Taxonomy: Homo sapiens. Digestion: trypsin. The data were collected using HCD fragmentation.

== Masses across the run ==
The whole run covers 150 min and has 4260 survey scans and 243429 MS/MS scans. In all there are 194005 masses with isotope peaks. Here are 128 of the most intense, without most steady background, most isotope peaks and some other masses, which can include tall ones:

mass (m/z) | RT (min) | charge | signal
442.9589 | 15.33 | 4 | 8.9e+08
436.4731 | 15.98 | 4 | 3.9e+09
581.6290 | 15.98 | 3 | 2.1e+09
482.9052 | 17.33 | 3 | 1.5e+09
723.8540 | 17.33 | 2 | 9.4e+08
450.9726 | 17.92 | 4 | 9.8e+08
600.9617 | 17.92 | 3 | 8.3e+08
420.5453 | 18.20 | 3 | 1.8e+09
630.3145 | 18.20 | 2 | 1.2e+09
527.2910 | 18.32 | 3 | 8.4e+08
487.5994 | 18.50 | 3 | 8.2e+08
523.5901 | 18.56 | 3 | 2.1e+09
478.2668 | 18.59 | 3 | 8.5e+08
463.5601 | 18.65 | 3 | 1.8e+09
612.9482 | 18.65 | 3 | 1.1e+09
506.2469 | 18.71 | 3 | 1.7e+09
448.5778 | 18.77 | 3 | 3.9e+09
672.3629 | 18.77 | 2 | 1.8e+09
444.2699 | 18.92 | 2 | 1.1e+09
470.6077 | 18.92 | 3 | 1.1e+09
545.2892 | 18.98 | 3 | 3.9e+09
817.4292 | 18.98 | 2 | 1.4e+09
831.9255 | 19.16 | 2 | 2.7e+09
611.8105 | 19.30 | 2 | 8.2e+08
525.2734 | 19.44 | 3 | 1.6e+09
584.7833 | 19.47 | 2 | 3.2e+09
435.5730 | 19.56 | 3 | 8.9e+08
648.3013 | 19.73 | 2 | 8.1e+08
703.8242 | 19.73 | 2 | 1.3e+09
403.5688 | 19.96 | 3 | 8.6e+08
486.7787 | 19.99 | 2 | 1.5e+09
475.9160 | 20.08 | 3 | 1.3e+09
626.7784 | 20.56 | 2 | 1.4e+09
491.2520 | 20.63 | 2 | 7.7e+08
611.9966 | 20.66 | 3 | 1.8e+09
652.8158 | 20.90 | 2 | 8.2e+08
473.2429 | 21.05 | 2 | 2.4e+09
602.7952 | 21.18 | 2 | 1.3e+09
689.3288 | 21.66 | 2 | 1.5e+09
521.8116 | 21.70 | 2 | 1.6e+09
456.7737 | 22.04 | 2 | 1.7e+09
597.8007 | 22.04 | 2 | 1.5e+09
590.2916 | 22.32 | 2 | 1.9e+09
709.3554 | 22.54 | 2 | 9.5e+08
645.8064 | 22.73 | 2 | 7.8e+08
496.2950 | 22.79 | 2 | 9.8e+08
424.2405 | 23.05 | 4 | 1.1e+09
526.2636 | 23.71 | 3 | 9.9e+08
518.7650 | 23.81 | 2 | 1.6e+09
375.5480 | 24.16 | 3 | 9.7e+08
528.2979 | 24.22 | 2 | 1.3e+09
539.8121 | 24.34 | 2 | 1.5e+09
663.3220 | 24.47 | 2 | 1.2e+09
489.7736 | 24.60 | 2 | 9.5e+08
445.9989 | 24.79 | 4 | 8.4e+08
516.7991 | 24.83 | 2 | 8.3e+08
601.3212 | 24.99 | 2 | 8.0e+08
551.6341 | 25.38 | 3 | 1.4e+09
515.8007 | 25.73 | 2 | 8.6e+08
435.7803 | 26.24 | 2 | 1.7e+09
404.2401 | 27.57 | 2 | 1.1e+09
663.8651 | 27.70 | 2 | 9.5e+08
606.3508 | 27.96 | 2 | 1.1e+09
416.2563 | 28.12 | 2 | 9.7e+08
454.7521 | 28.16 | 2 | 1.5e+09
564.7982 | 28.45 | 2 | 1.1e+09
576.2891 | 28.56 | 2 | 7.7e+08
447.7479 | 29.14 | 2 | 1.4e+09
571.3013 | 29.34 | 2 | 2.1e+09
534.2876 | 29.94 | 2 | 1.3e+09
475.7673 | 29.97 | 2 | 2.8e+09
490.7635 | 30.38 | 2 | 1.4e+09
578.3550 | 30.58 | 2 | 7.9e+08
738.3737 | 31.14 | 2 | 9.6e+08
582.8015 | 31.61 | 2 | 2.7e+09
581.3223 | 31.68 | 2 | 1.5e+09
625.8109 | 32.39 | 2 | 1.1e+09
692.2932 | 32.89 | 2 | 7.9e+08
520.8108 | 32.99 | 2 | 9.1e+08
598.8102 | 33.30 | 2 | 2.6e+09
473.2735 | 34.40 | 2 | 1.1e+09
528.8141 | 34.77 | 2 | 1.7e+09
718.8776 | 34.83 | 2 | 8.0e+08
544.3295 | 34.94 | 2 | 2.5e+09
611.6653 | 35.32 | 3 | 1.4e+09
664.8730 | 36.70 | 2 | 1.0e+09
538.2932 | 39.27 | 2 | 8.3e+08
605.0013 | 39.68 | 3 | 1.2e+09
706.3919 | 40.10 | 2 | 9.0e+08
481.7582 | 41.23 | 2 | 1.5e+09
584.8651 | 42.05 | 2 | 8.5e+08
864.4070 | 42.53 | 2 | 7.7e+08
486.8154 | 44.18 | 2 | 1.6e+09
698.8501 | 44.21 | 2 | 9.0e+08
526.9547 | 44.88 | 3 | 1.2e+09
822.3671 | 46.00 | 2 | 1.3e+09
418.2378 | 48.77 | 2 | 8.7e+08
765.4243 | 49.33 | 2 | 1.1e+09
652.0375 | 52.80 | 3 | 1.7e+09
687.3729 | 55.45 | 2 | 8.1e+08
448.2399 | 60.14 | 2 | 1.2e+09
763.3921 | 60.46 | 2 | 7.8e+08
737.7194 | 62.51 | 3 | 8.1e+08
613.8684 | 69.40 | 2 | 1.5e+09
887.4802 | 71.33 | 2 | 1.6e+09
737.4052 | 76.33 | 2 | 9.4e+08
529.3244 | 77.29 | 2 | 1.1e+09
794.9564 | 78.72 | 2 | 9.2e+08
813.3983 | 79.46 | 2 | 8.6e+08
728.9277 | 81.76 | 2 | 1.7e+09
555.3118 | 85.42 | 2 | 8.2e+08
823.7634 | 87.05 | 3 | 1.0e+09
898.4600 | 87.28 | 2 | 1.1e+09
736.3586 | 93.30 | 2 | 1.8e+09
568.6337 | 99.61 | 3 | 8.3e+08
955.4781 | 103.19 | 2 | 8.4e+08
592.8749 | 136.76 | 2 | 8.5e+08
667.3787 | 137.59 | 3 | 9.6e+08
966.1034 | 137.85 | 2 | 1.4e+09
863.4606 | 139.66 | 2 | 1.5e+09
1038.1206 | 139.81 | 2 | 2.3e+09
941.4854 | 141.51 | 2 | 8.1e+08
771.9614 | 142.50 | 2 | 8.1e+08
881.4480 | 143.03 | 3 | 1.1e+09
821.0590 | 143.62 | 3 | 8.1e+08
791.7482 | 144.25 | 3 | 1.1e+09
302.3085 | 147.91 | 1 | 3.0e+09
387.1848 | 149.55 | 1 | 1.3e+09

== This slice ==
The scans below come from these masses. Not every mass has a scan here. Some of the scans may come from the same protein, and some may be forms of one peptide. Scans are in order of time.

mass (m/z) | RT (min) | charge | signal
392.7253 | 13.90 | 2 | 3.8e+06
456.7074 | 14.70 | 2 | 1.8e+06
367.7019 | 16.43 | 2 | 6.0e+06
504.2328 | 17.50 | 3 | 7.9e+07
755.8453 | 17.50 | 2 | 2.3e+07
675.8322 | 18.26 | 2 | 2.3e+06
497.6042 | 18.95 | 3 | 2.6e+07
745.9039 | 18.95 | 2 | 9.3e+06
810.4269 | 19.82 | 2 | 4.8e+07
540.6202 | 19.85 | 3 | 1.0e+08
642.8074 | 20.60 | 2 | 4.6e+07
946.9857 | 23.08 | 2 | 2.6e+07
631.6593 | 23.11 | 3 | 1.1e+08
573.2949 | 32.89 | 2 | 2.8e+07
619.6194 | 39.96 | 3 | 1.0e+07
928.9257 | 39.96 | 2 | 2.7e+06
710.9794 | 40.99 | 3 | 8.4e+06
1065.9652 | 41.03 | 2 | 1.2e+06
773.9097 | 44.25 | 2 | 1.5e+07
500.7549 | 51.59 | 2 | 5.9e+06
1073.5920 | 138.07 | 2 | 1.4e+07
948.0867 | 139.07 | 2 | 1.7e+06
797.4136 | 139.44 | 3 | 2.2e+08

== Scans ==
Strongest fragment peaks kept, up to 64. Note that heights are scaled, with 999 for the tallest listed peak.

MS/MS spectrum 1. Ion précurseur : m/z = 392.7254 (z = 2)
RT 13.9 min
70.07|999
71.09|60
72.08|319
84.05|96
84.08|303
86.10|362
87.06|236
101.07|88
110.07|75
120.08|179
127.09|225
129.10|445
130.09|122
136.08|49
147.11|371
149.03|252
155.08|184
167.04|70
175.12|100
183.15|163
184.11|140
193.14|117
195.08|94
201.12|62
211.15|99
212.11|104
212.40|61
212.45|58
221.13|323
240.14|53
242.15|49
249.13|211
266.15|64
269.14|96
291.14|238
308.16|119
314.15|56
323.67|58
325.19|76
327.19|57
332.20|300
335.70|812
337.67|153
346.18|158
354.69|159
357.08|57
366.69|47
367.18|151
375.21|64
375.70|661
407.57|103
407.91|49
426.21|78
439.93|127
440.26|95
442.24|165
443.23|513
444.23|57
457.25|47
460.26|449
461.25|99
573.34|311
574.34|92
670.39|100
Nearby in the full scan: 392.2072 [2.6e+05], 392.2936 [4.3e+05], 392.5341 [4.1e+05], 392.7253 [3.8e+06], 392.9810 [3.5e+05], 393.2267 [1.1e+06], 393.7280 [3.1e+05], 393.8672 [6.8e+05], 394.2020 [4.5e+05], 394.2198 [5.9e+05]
Best candidate: NPLQGQK, 0.99
From: CCN family member 1 (CCN1, O00622)
What each peak is:
  147.11 y1
  332.20 y3
  460.26 y4
  573.34 y5
  670.39 y6
  335.70 y6++
  212.11 b2
  325.19 b3
  129.10 y1-H2O
  130.09 y1-NH3
  443.23 y4-NH3
  327.19 y6-NH3++
  195.08 b2-NH3
  308.16 b3-NH3
  87.06 a1
  184.11 a2
  183.15 internal-PL-CO
  211.15 internal-PL
  242.15 internal-LQ
  314.15 internal-QGQ
  70.07 immonium P
  84.05 immonium Q-NH3
  84.08 immonium K-NH3
  86.10 immonium L/I
  101.07 immonium Q

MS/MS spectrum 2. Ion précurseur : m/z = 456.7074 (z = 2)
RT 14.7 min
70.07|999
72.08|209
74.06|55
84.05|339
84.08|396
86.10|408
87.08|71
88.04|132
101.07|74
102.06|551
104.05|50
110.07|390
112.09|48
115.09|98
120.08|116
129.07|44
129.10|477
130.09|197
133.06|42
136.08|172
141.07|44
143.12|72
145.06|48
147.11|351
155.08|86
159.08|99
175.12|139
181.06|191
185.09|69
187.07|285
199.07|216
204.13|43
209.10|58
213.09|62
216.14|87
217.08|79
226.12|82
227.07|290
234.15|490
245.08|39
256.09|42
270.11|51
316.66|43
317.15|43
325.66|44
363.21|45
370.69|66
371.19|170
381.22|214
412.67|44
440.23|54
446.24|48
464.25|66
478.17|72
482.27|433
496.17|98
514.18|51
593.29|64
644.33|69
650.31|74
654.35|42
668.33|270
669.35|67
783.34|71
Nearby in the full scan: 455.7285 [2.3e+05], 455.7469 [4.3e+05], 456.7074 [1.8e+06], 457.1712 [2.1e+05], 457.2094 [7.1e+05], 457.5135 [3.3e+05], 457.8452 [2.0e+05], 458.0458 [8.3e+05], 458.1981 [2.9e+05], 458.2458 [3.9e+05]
Best candidate: EDGETFSK, 0.99
From: CCN family member 1 (CCN1, O00622)
What each peak is:
  147.11 y1
  234.15 y2
  381.22 y3
  482.27 y4
  668.33 y6
  245.08 b2
  129.10 y1-H2O
  130.09 y1-NH3
  216.14 y2-H2O
  363.21 y3-H2O
  464.25 y4-H2O
  593.29 y5-H2O
  325.66 y6-H2O++
  227.07 b2-H2O
  514.18 b5-H2O
  102.06 a1
  217.08 a2
  74.06 immonium T
  84.05 immonium E-H2O
  84.08 immonium K-NH3
  88.04 immonium D
  120.08 immonium F

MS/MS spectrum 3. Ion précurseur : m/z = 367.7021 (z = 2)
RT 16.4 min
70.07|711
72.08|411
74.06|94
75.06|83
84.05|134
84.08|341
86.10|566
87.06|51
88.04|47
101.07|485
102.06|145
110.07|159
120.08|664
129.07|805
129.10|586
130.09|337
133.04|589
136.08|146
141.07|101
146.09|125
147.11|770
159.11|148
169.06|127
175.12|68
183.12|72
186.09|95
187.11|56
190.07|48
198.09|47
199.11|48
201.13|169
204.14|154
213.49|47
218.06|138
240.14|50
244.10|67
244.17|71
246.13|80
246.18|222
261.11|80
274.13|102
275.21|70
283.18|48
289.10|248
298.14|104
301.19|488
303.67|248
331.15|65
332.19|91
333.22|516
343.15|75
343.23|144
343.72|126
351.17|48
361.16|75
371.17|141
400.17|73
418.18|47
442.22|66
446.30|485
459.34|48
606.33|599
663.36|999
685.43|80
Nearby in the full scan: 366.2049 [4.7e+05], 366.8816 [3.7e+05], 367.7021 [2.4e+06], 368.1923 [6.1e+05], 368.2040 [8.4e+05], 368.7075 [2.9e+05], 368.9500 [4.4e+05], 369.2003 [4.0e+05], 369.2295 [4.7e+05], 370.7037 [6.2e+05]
Best candidate: AGC[Carbamidomethyl]LSVK, 0.99
From: CCN family member 1 (CCN1, O00622)
What each peak is:
  147.11 y1
  246.18 y2
  333.22 y3
  446.30 y4
  606.33 y5
  303.67 y5++
  663.36 y6
  332.19 y6++
  129.07 b2
  289.10 b3
  129.10 y1-H2O
  130.09 y1-NH3
  101.07 a2
  261.11 a3
  159.11 internal-SV-CO
  183.12 internal-LS-H2O
  187.11 internal-SV
  190.07 internal-GC[Carbamidomethyl]-CO
  201.13 internal-LS
  218.06 internal-GC[Carbamidomethyl]
  246.13 internal-C[Carbamidomethyl]L-CO
  274.13 internal-C[Carbamidomethyl]L
  331.15 internal-GC[Carbamidomethyl]L
  343.15 internal-C[Carbamidomethyl]LS-H2O
  361.16 internal-C[Carbamidomethyl]LS
  418.18 internal-GC[Carbamidomethyl]LS
  72.08 immonium V
  84.08 immonium K-NH3
  86.10 immonium L/I
  133.04 immonium C(cam)

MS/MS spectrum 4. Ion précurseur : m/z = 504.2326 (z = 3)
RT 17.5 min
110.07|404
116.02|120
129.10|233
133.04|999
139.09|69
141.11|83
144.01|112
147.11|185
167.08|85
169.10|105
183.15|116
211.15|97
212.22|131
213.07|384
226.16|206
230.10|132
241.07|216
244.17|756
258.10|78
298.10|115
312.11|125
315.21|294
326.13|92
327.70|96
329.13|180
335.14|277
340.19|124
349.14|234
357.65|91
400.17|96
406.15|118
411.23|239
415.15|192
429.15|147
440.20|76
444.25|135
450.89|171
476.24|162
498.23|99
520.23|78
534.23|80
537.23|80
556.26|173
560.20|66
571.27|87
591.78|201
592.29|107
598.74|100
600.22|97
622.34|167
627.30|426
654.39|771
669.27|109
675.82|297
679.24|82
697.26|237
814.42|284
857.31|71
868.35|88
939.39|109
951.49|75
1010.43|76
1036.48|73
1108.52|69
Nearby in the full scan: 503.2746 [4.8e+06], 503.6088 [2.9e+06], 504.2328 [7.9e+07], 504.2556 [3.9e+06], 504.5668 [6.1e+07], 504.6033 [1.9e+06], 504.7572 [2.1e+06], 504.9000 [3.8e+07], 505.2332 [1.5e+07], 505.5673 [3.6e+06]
Best candidate: C[Carbamidomethyl]PAAC[Carbamidomethyl]HC[Carbamidomethyl]PLEAPK, 0.99
From: CCN family member 1 (CCN1, O00622)
What each peak is:
  147.11 y1
  244.17 y2
  315.21 y3
  444.25 y4
  654.39 y6
  327.70 y6++
  814.42 y7
  951.49 y8
  476.24 y8++
  556.26 y9++
  591.78 y10++
  627.30 y11++
  675.82 y12++
  450.89 y12+++
  258.10 b2
  329.13 b3
  400.17 b4
  560.20 b5
  697.26 b6
  349.14 b6++
  857.31 b7
  429.15 b7++
  534.23 b9++
  598.74 b10++
  129.10 y1-H2O
  226.16 y2-H2O
  679.24 b6-H2O
  133.04 a1
  230.10 a2
  669.27 a6
  498.23 prec-H2O+++
  141.11 internal-PA-CO
  169.10 internal-PA
  183.15 internal-PL-CO
  211.15 internal-PL
  298.10 internal-C[Carbamidomethyl]H
  411.23 internal-PLEA
  537.23 internal-PAAC[Carbamidomethyl]H
  110.07 immonium H

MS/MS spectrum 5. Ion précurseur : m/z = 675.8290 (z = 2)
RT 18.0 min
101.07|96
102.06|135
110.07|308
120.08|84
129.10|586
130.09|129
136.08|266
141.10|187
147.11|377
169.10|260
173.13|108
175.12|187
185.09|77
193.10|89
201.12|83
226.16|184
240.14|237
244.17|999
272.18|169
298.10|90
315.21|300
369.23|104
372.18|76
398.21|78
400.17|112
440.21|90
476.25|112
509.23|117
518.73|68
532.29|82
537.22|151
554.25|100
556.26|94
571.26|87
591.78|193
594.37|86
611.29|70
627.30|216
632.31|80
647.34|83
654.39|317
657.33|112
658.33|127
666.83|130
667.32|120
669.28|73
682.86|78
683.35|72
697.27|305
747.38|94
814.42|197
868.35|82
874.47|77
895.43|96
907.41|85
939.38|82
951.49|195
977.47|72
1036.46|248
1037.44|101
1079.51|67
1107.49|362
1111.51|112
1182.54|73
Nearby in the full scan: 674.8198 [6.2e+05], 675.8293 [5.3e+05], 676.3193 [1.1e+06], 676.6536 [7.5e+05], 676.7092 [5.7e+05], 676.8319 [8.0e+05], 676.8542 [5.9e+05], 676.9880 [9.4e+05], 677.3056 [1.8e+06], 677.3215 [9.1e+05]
Compared with scan 4, the neutral mass is about 160.03 Da lighter. The peaks in common include that scan's y3, y6, y7, y8, y8++, y9++, y10++ and y11++. Moved by the same mass: that scan's b3 to 169.10 (b2 here), b4 to 240.14 (b3 here), b5 to 400.17 (b4 here), b6 to 537.22 (b5 here), b7 to 697.27 (b6 here).
Best candidate: PAAC[Carbamidomethyl]HC[Carbamidomethyl]PLEAPK, 0.99
From: CCN family member 1 (CCN1, O00622)
What each peak is:
  147.11 y1
  244.17 y2
  315.21 y3
  654.39 y6
  814.42 y7
  951.49 y8
  476.25 y8++
  1111.51 y9
  556.26 y9++
  591.78 y10++
  627.30 y11++
  169.10 b2
  240.14 b3
  400.17 b4
  537.22 b5
  697.27 b6
  907.41 b8
  1036.46 b9
  518.73 b9++
  1107.49 b10
  554.25 b10++
  129.10 y1-H2O
  130.09 y1-NH3
  141.10 a2
  372.18 a4
  509.23 a5
  666.83 prec-H2O++
  667.32 prec-NH3++
  298.10 internal-C[Carbamidomethyl]H
  102.06 immonium E
  110.07 immonium H

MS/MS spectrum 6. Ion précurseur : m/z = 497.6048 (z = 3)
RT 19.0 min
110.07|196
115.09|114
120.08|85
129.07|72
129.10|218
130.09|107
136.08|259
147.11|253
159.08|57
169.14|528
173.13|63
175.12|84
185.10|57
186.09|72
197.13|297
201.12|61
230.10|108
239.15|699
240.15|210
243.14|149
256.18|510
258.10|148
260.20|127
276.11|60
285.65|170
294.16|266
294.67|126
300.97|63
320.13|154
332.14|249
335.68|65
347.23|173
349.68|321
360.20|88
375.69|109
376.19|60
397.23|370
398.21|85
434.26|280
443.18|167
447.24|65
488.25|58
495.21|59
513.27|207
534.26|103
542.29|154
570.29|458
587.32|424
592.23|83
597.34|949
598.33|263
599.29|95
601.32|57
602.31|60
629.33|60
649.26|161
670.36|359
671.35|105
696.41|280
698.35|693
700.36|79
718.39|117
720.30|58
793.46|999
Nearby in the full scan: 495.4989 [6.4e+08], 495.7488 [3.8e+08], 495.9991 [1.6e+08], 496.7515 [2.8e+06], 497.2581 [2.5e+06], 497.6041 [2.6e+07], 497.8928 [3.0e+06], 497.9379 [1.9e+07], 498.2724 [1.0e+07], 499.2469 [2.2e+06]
Best candidate: VRPC[Carbamidomethyl]GQPVYSSLK, 0.99
From: CCN family member 1 (CCN1, O00622)
What each peak is:
  147.11 y1
  260.20 y2
  347.23 y3
  434.26 y4
  597.34 y5
  696.41 y6
  793.46 y7
  397.23 y7++
  256.18 b2
  513.27 b4
  570.29 b5
  285.65 b5++
  698.35 b6
  349.68 b6++
  129.10 y1-H2O
  130.09 y1-NH3
  239.15 b2-NH3
  120.08 b2-NH3++
  542.29 a5
  169.14 internal-PV-CO
  173.13 internal-SL-CO
  186.09 internal-GQ
  197.13 internal-PV
  201.12 internal-SL
  230.10 internal-PC[Carbamidomethyl]-CO
  258.10 internal-PC[Carbamidomethyl]
  534.26 internal-PVYSS
  136.08 immonium Y

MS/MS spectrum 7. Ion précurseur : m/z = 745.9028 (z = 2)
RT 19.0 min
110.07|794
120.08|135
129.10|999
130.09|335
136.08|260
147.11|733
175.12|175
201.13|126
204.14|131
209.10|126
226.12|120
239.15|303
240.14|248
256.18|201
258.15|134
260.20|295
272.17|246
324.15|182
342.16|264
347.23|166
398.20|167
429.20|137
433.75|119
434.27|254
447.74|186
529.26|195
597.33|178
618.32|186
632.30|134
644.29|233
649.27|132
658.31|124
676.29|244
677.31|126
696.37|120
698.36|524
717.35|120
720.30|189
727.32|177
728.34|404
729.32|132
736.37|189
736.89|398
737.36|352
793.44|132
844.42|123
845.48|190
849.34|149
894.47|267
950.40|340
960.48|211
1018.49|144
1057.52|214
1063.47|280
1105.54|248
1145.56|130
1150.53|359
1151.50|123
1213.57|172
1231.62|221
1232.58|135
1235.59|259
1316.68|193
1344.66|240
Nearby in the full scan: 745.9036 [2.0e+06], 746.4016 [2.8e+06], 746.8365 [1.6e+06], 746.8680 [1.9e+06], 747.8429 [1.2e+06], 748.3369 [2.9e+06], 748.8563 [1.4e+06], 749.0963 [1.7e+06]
The same neutral mass as scan 6, in a different charge state and at about the same time. Shared peaks include that scan's b2, y1, y2, y3, y4, y5 and y7.
Best candidate: VRPC[Carbamidomethyl]GQPVYSSLK, 0.99
From: CCN family member 1 (CCN1, O00622)
What each peak is:
  147.11 y1
  260.20 y2
  347.23 y3
  434.27 y4
  597.33 y5
  793.44 y7
  1235.59 y11
  618.32 y11++
  696.37 y12++
  256.18 b2
  398.20 b7++
  894.47 b8
  447.74 b8++
  1057.52 b9
  529.26 b9++
  1231.62 b11
  1344.66 b12
  129.10 y1-H2O
  130.09 y1-NH3
  239.15 b2-NH3
  1213.57 b11-H2O
  736.89 prec-H2O++
  136.08 immonium Y

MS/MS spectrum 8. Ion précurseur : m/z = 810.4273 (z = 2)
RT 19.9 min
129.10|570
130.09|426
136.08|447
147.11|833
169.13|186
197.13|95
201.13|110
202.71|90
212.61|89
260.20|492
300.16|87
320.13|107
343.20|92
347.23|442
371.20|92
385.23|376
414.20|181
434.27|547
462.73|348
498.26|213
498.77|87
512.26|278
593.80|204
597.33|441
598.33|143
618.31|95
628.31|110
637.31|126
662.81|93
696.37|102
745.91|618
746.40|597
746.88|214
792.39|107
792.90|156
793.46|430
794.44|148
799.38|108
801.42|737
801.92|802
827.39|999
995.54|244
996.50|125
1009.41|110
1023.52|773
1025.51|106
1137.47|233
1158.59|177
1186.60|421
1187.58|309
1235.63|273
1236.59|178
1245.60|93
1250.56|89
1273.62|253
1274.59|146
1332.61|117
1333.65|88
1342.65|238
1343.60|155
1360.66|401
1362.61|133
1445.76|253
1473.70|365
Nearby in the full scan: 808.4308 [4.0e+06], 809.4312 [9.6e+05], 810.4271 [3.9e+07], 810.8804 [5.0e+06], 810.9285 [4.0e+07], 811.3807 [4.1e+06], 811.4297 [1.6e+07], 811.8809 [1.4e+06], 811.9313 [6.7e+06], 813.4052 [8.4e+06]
Compared with scan 6, this peptide measures about 129.05 Da heavier. Shared peaks include that scan's y1, y2, y3, y4, y5 and y7. Moved by the same mass, divided by the ion's charge: that scan's b2 to 385.23 (b3 here), b6 to 827.39 (b7 here), b6++ to 414.20 (b7++ here).
Best candidate: EVRPC[Carbamidomethyl]GQPVYSSLK, 0.99
From: CCN family member 1 (CCN1, O00622)
What each peak is:
  147.11 y1
  260.20 y2
  347.23 y3
  434.27 y4
  597.33 y5
  793.46 y7
  1235.63 y11
  618.31 y11++
  696.37 y12++
  745.91 y13++
  385.23 b3
  827.39 b7
  414.20 b7++
  462.73 b8++
  1023.52 b9
  512.26 b9++
  1186.60 b10
  593.80 b10++
  1273.62 b11
  637.31 b11++
  1360.66 b12
  129.10 y1-H2O
  130.09 y1-NH3
  628.31 b11-H2O++
  1342.65 b12-H2O
  1343.60 b12-NH3
  201.13 a2
  1158.59 a10
  801.42 prec-H2O++
  801.92 prec-NH3++
  169.13 internal-PV-CO
  197.13 internal-PV
  136.08 immonium Y

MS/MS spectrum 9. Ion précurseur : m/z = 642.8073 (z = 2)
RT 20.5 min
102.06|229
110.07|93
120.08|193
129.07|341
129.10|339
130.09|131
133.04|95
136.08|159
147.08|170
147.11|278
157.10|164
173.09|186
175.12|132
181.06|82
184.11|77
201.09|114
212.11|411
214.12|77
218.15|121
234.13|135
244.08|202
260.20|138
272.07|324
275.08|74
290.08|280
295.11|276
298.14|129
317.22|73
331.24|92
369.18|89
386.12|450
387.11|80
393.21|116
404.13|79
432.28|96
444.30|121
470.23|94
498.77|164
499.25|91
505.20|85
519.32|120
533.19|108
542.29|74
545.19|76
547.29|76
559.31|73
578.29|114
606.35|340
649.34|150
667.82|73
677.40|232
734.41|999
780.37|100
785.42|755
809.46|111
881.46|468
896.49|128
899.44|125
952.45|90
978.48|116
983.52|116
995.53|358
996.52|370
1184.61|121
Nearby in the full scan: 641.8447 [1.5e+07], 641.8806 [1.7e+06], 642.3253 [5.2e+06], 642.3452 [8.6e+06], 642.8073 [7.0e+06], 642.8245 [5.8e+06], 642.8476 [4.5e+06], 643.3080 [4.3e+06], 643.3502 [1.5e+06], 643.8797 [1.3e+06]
Best candidate: EC[Carbamidomethyl]NFGASSTALK, 0.99
From: CCN family member 1 (CCN1, O00622)
What each peak is:
  147.11 y1
  260.20 y2
  331.24 y3
  432.28 y4
  519.32 y5
  606.35 y6
  677.40 y7
  734.41 y8
  995.53 y10
  578.29 y11++
  290.08 b2
  404.13 b3
  129.10 y1-H2O
  130.09 y1-NH3
  272.07 b2-H2O
  386.12 b3-H2O
  533.19 b4-H2O
  102.06 a1
  129.07 internal-GA
  173.09 internal-TA
  275.08 internal-C[Carbamidomethyl]N
  120.08 immonium F
  133.04 immonium C(cam)

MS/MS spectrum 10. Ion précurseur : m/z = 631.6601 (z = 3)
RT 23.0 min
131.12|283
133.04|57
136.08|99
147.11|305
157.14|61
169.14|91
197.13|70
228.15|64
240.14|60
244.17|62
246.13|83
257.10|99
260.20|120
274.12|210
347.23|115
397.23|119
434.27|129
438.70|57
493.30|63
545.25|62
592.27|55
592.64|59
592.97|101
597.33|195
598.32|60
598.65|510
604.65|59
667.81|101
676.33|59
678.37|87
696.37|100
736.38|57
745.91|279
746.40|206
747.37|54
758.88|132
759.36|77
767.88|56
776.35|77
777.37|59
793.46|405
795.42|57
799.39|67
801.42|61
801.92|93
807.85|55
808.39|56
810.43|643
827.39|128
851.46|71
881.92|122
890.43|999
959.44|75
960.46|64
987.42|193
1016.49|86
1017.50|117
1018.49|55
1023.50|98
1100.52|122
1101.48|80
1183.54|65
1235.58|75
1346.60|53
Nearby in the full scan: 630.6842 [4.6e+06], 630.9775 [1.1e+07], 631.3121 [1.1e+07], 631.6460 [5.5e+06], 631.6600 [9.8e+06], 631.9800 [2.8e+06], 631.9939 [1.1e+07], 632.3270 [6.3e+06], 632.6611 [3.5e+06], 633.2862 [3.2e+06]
Against scan 8, the neutral mass is about 273.12 Da heavier. The peaks in common include that scan's y1, y2, y3, y4, y5, y7, y12++ and y13++. Shifted by that mass: scan 8's b7 to 1100.52 (b9 here).
Best candidate: IC[Carbamidomethyl]EVRPC[Carbamidomethyl]GQPVYSSLK, 0.99
From: CCN family member 1 (CCN1, O00622)
What each peak is:
  147.11 y1
  260.20 y2
  347.23 y3
  434.27 y4
  597.33 y5
  793.46 y7
  397.23 y7++
  696.37 y12++
  745.91 y13++
  810.43 y14++
  890.43 y15++
  274.12 b2
  1100.52 b9
  801.42 y14-H2O++
  801.92 y14-NH3++
  881.92 y15-NH3++
  808.39 b14-H2O++
  246.13 a2
  169.14 internal-PV-CO
  197.13 internal-PV
  133.04 immonium C(cam)
  136.08 immonium Y

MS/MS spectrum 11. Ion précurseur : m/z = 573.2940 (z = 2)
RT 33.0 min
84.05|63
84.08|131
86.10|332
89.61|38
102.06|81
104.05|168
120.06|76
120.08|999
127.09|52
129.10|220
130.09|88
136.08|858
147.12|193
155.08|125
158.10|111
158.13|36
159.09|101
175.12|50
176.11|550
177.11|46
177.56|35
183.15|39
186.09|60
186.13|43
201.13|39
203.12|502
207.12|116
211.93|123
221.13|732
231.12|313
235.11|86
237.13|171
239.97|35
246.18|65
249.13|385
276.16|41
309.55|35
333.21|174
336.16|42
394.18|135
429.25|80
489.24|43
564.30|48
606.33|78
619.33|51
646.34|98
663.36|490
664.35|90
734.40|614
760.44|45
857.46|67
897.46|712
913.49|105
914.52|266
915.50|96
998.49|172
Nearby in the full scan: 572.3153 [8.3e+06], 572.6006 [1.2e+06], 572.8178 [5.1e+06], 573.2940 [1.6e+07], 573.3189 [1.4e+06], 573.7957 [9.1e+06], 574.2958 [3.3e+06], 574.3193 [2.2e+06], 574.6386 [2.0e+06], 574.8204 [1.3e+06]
Relative to scan 3, this peptide measures about 411.18 Da heavier. The peaks in common include that scan's y1, y2, y3, y5 and y6.
Best candidate: FTYAGC[Carbamidomethyl]LSVK, 0.99
From: CCN family member 1 (CCN1, O00622)
What each peak is:
  147.12 y1
  246.18 y2
  333.21 y3
  606.33 y5
  663.36 y6
  734.40 y7
  897.46 y8
  998.49 y9
  249.13 b2
  129.10 y1-H2O
  130.09 y1-NH3
  231.12 b2-H2O
  394.18 b3-H2O
  221.13 a2
  564.30 prec-H2O++
  201.13 internal-LS
  336.16 internal-TYA
  84.08 immonium K-NH3
  86.10 immonium L/I
  120.08 immonium F
  136.08 immonium Y

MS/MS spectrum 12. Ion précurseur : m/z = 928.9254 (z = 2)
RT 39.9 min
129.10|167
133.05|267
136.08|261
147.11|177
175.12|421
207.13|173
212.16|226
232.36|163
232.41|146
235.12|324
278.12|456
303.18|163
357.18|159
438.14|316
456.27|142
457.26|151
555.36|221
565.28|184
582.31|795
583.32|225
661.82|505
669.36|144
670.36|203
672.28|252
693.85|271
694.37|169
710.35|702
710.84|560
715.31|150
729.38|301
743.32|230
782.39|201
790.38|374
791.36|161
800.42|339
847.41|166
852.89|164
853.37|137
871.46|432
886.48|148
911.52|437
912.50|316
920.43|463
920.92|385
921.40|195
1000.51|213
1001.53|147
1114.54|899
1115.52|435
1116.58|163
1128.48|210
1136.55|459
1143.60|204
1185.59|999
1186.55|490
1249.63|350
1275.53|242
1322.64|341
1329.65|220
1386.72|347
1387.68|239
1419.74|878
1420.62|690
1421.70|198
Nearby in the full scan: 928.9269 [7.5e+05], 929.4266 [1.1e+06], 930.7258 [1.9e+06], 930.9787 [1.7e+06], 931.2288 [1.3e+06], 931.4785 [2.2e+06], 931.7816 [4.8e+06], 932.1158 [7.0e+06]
Best candidate: YNC[Carbamidomethyl]PHANEAAFPFYR, 0.99
From: CCN family member 1 (CCN1, O00622)
What each peak is:
  175.12 y1
  582.31 y4
  729.38 y5
  800.42 y6
  871.46 y7
  1000.51 y8
  1114.54 y9
  1185.59 y10
  1322.64 y11
  661.82 y11++
  710.35 y12++
  790.38 y13++
  278.12 b2
  438.14 b3
  672.28 b5
  1128.48 b10
  1275.53 b11
  565.28 y4-NH3
  133.05 immonium C(cam)
  136.08 immonium Y

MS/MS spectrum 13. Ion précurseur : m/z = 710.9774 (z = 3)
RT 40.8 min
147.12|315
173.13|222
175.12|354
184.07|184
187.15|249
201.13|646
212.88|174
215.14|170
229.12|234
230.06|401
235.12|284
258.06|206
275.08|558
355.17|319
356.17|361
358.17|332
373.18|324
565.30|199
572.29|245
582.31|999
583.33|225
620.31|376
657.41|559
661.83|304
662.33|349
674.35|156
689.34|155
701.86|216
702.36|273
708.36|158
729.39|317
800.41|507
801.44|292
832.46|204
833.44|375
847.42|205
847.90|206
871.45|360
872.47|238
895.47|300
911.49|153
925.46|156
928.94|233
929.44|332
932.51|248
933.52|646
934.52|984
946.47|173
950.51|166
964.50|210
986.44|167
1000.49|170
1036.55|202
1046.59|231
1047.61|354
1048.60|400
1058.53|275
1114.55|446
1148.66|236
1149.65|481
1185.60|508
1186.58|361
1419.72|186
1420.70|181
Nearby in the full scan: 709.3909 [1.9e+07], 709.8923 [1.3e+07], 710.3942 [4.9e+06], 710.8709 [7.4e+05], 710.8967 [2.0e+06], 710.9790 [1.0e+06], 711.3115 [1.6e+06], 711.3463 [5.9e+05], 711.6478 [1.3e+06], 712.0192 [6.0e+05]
Against scan 12, the neutral mass is about 274.07 Da heavier. Recurring here: scan 12's y4, y5, y6, y7, y8, y9, y10 and y11++.
Best candidate: C[Carbamidomethyl]NYNC[Carbamidomethyl]PHANEAAFPFYR, 0.90
From: CCN family member 1 (CCN1, O00622)
What each peak is:
  175.12 y1
  582.31 y4
  729.39 y5
  800.41 y6
  871.45 y7
  1000.49 y8
  1114.55 y9
  1185.60 y10
  661.83 y11++
  1419.72 y12
  275.08 b2
  258.06 b2-NH3
  662.33 y11++ isotope

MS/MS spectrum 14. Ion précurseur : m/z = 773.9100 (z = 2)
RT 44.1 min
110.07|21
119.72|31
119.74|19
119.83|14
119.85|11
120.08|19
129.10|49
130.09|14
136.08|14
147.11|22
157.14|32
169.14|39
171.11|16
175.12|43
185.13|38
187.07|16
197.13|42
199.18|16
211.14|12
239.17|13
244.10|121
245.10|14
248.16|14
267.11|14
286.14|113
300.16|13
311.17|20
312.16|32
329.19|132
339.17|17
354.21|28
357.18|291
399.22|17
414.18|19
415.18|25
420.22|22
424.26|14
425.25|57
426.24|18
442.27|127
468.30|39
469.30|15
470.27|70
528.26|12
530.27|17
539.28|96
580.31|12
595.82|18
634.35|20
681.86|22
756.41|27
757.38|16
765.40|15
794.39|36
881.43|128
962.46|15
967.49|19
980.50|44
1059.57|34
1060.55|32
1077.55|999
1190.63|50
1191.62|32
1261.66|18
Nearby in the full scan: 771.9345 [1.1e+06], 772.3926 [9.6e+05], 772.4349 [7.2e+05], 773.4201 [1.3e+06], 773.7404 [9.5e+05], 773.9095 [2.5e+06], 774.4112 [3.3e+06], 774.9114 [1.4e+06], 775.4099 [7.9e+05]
Best candidate: IGDALPVSC[Carbamidomethyl]TISASR, 0.99
From: CD166 antigen (ALCAM, Q13740)
What each peak is:
  175.12 y1
  420.22 y4
  634.35 y6
  794.39 y7
  881.43 y8
  980.50 y9
  1077.55 y10
  539.28 y10++
  1190.63 y11
  595.82 y11++
  171.11 b2
  286.14 b3
  357.18 b4
  470.27 b5
  530.27 y10-H2O++
  339.17 b4-H2O
  329.19 a4
  442.27 a5
  765.40 prec-NH3++
  157.14 internal-AL-CO
  169.14 internal-PV-CO
  185.13 internal-AL
  187.07 internal-DA
  197.13 internal-PV
  211.14 internal-LP
  244.10 internal-GDA
  300.16 internal-DAL

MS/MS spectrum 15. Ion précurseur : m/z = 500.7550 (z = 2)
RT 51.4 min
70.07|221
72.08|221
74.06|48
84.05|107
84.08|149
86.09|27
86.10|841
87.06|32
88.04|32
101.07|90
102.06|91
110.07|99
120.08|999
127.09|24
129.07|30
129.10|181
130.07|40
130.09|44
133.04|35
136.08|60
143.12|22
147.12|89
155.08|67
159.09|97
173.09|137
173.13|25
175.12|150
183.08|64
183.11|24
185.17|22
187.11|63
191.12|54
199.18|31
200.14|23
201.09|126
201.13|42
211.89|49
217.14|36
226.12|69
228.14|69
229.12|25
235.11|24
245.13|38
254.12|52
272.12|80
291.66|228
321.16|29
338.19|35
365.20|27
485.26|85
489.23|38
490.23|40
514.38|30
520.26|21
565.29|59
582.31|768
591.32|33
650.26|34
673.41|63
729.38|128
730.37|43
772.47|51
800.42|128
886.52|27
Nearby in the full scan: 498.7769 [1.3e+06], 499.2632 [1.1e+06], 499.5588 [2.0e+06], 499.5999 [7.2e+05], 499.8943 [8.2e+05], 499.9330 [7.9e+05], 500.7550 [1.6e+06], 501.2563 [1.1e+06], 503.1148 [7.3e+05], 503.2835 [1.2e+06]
Compared with scan 12, the neutral mass is about 856.34 Da lighter. The peaks in common include scan 12's y1, y4, y5 and y6.
Best candidate: EAAFPFYR, 0.99
From: CCN family member 1 (CCN1, O00622)
What each peak is:
  175.12 y1
  338.19 y2
  485.26 y3
  582.31 y4
  291.66 y4++
  729.38 y5
  365.20 y5++
  800.42 y6
  201.09 b2
  272.12 b3
  321.16 y2-NH3
  565.29 y4-NH3
  183.08 b2-H2O
  254.12 b3-H2O
  102.06 a1
  173.09 a2
  217.14 internal-FP-CO
  245.13 internal-FP
  70.07 immonium P
  84.05 immonium E-H2O
  120.08 immonium F
  136.08 immonium Y

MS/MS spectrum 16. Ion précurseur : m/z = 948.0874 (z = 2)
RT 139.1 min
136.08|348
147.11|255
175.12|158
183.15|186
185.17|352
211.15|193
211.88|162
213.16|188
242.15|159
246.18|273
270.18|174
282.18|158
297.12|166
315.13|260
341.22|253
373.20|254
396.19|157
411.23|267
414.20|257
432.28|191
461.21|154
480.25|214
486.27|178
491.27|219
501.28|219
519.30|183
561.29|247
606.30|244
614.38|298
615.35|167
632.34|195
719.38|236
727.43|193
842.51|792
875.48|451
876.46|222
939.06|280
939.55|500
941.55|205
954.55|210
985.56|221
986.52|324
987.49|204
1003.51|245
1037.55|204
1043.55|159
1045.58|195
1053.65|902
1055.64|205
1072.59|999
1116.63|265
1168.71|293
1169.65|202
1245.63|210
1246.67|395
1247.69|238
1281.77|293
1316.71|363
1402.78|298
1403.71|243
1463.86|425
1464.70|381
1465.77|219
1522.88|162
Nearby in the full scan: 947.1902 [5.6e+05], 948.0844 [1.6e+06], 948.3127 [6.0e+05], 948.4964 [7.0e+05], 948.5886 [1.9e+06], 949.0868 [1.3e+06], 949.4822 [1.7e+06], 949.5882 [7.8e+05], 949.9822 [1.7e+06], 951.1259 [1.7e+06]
Best candidate: KPFGAILNLVPLAESVVK, 0.90
From: Thymidine kinase, cytosolic (TK1, P04183)
What each peak is:
  147.11 y1
  246.18 y2
  432.28 y4
  842.51 y8
  1168.71 y11
  1281.77 y12
  501.28 b5
  614.38 b6
  1053.65 b10
  1463.86 b14
  615.35 y6-NH3
  727.43 y7-H2O
  939.06 prec-H2O++
  939.55 prec-NH3++
  242.15 internal-GAI
  282.18 internal-PLA
  411.23 internal-PLAE
  486.27 internal-PFGAI

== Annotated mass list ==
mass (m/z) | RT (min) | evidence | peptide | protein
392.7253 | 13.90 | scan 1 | NPLQGQK | CCN1
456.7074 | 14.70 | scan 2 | EDGETFSK | CCN1
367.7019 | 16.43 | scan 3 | AGC[Carbamidomethyl]LSVK | CCN1
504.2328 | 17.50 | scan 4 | C[Carbamidomethyl]PAAC[Carbamidomethyl]HC[Carbamidomethyl]PLEAPK | CCN1
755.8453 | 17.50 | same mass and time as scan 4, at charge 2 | C[Carbamidomethyl]PAAC[Carbamidomethyl]HC[Carbamidomethyl]PLEAPK | CCN1
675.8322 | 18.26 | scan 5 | PAAC[Carbamidomethyl]HC[Carbamidomethyl]PLEAPK | CCN1
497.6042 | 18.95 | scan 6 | VRPC[Carbamidomethyl]GQPVYSSLK | CCN1
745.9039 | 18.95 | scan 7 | VRPC[Carbamidomethyl]GQPVYSSLK | CCN1
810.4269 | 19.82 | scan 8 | EVRPC[Carbamidomethyl]GQPVYSSLK | CCN1
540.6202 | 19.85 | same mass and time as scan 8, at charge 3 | EVRPC[Carbamidomethyl]GQPVYSSLK | CCN1
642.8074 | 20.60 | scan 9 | EC[Carbamidomethyl]NFGASSTALK | CCN1
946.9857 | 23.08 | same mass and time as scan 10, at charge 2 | IC[Carbamidomethyl]EVRPC[Carbamidomethyl]GQPVYSSLK | CCN1
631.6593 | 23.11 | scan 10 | IC[Carbamidomethyl]EVRPC[Carbamidomethyl]GQPVYSSLK | CCN1
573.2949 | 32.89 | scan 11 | FTYAGC[Carbamidomethyl]LSVK | CCN1
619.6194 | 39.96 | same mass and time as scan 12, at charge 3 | YNC[Carbamidomethyl]PHANEAAFPFYR | CCN1
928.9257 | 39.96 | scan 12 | YNC[Carbamidomethyl]PHANEAAFPFYR | CCN1
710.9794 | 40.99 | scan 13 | C[Carbamidomethyl]NYNC[Carbamidomethyl]PHANEAAFPFYR | CCN1
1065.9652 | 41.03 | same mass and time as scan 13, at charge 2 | C[Carbamidomethyl]NYNC[Carbamidomethyl]PHANEAAFPFYR | CCN1
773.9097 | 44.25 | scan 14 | IGDALPVSC[Carbamidomethyl]TISASR | ALCAM
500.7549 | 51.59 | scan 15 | EAAFPFYR | CCN1
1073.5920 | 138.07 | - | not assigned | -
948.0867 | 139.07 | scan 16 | KPFGAILNLVPLAESVVK | TK1
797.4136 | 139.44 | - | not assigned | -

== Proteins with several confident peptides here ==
- Scans 1, 2, 3, 4, 5, 6, 7, 8, 9, 10, 11, 12, 13 and 15: 13 peptides of CCN family member 1 (CCN1, O00622). These scans cover residues 26-38, 77-88, 222-228, 266-281, 298-307, 338-345 and 355-371 of its 381 residues.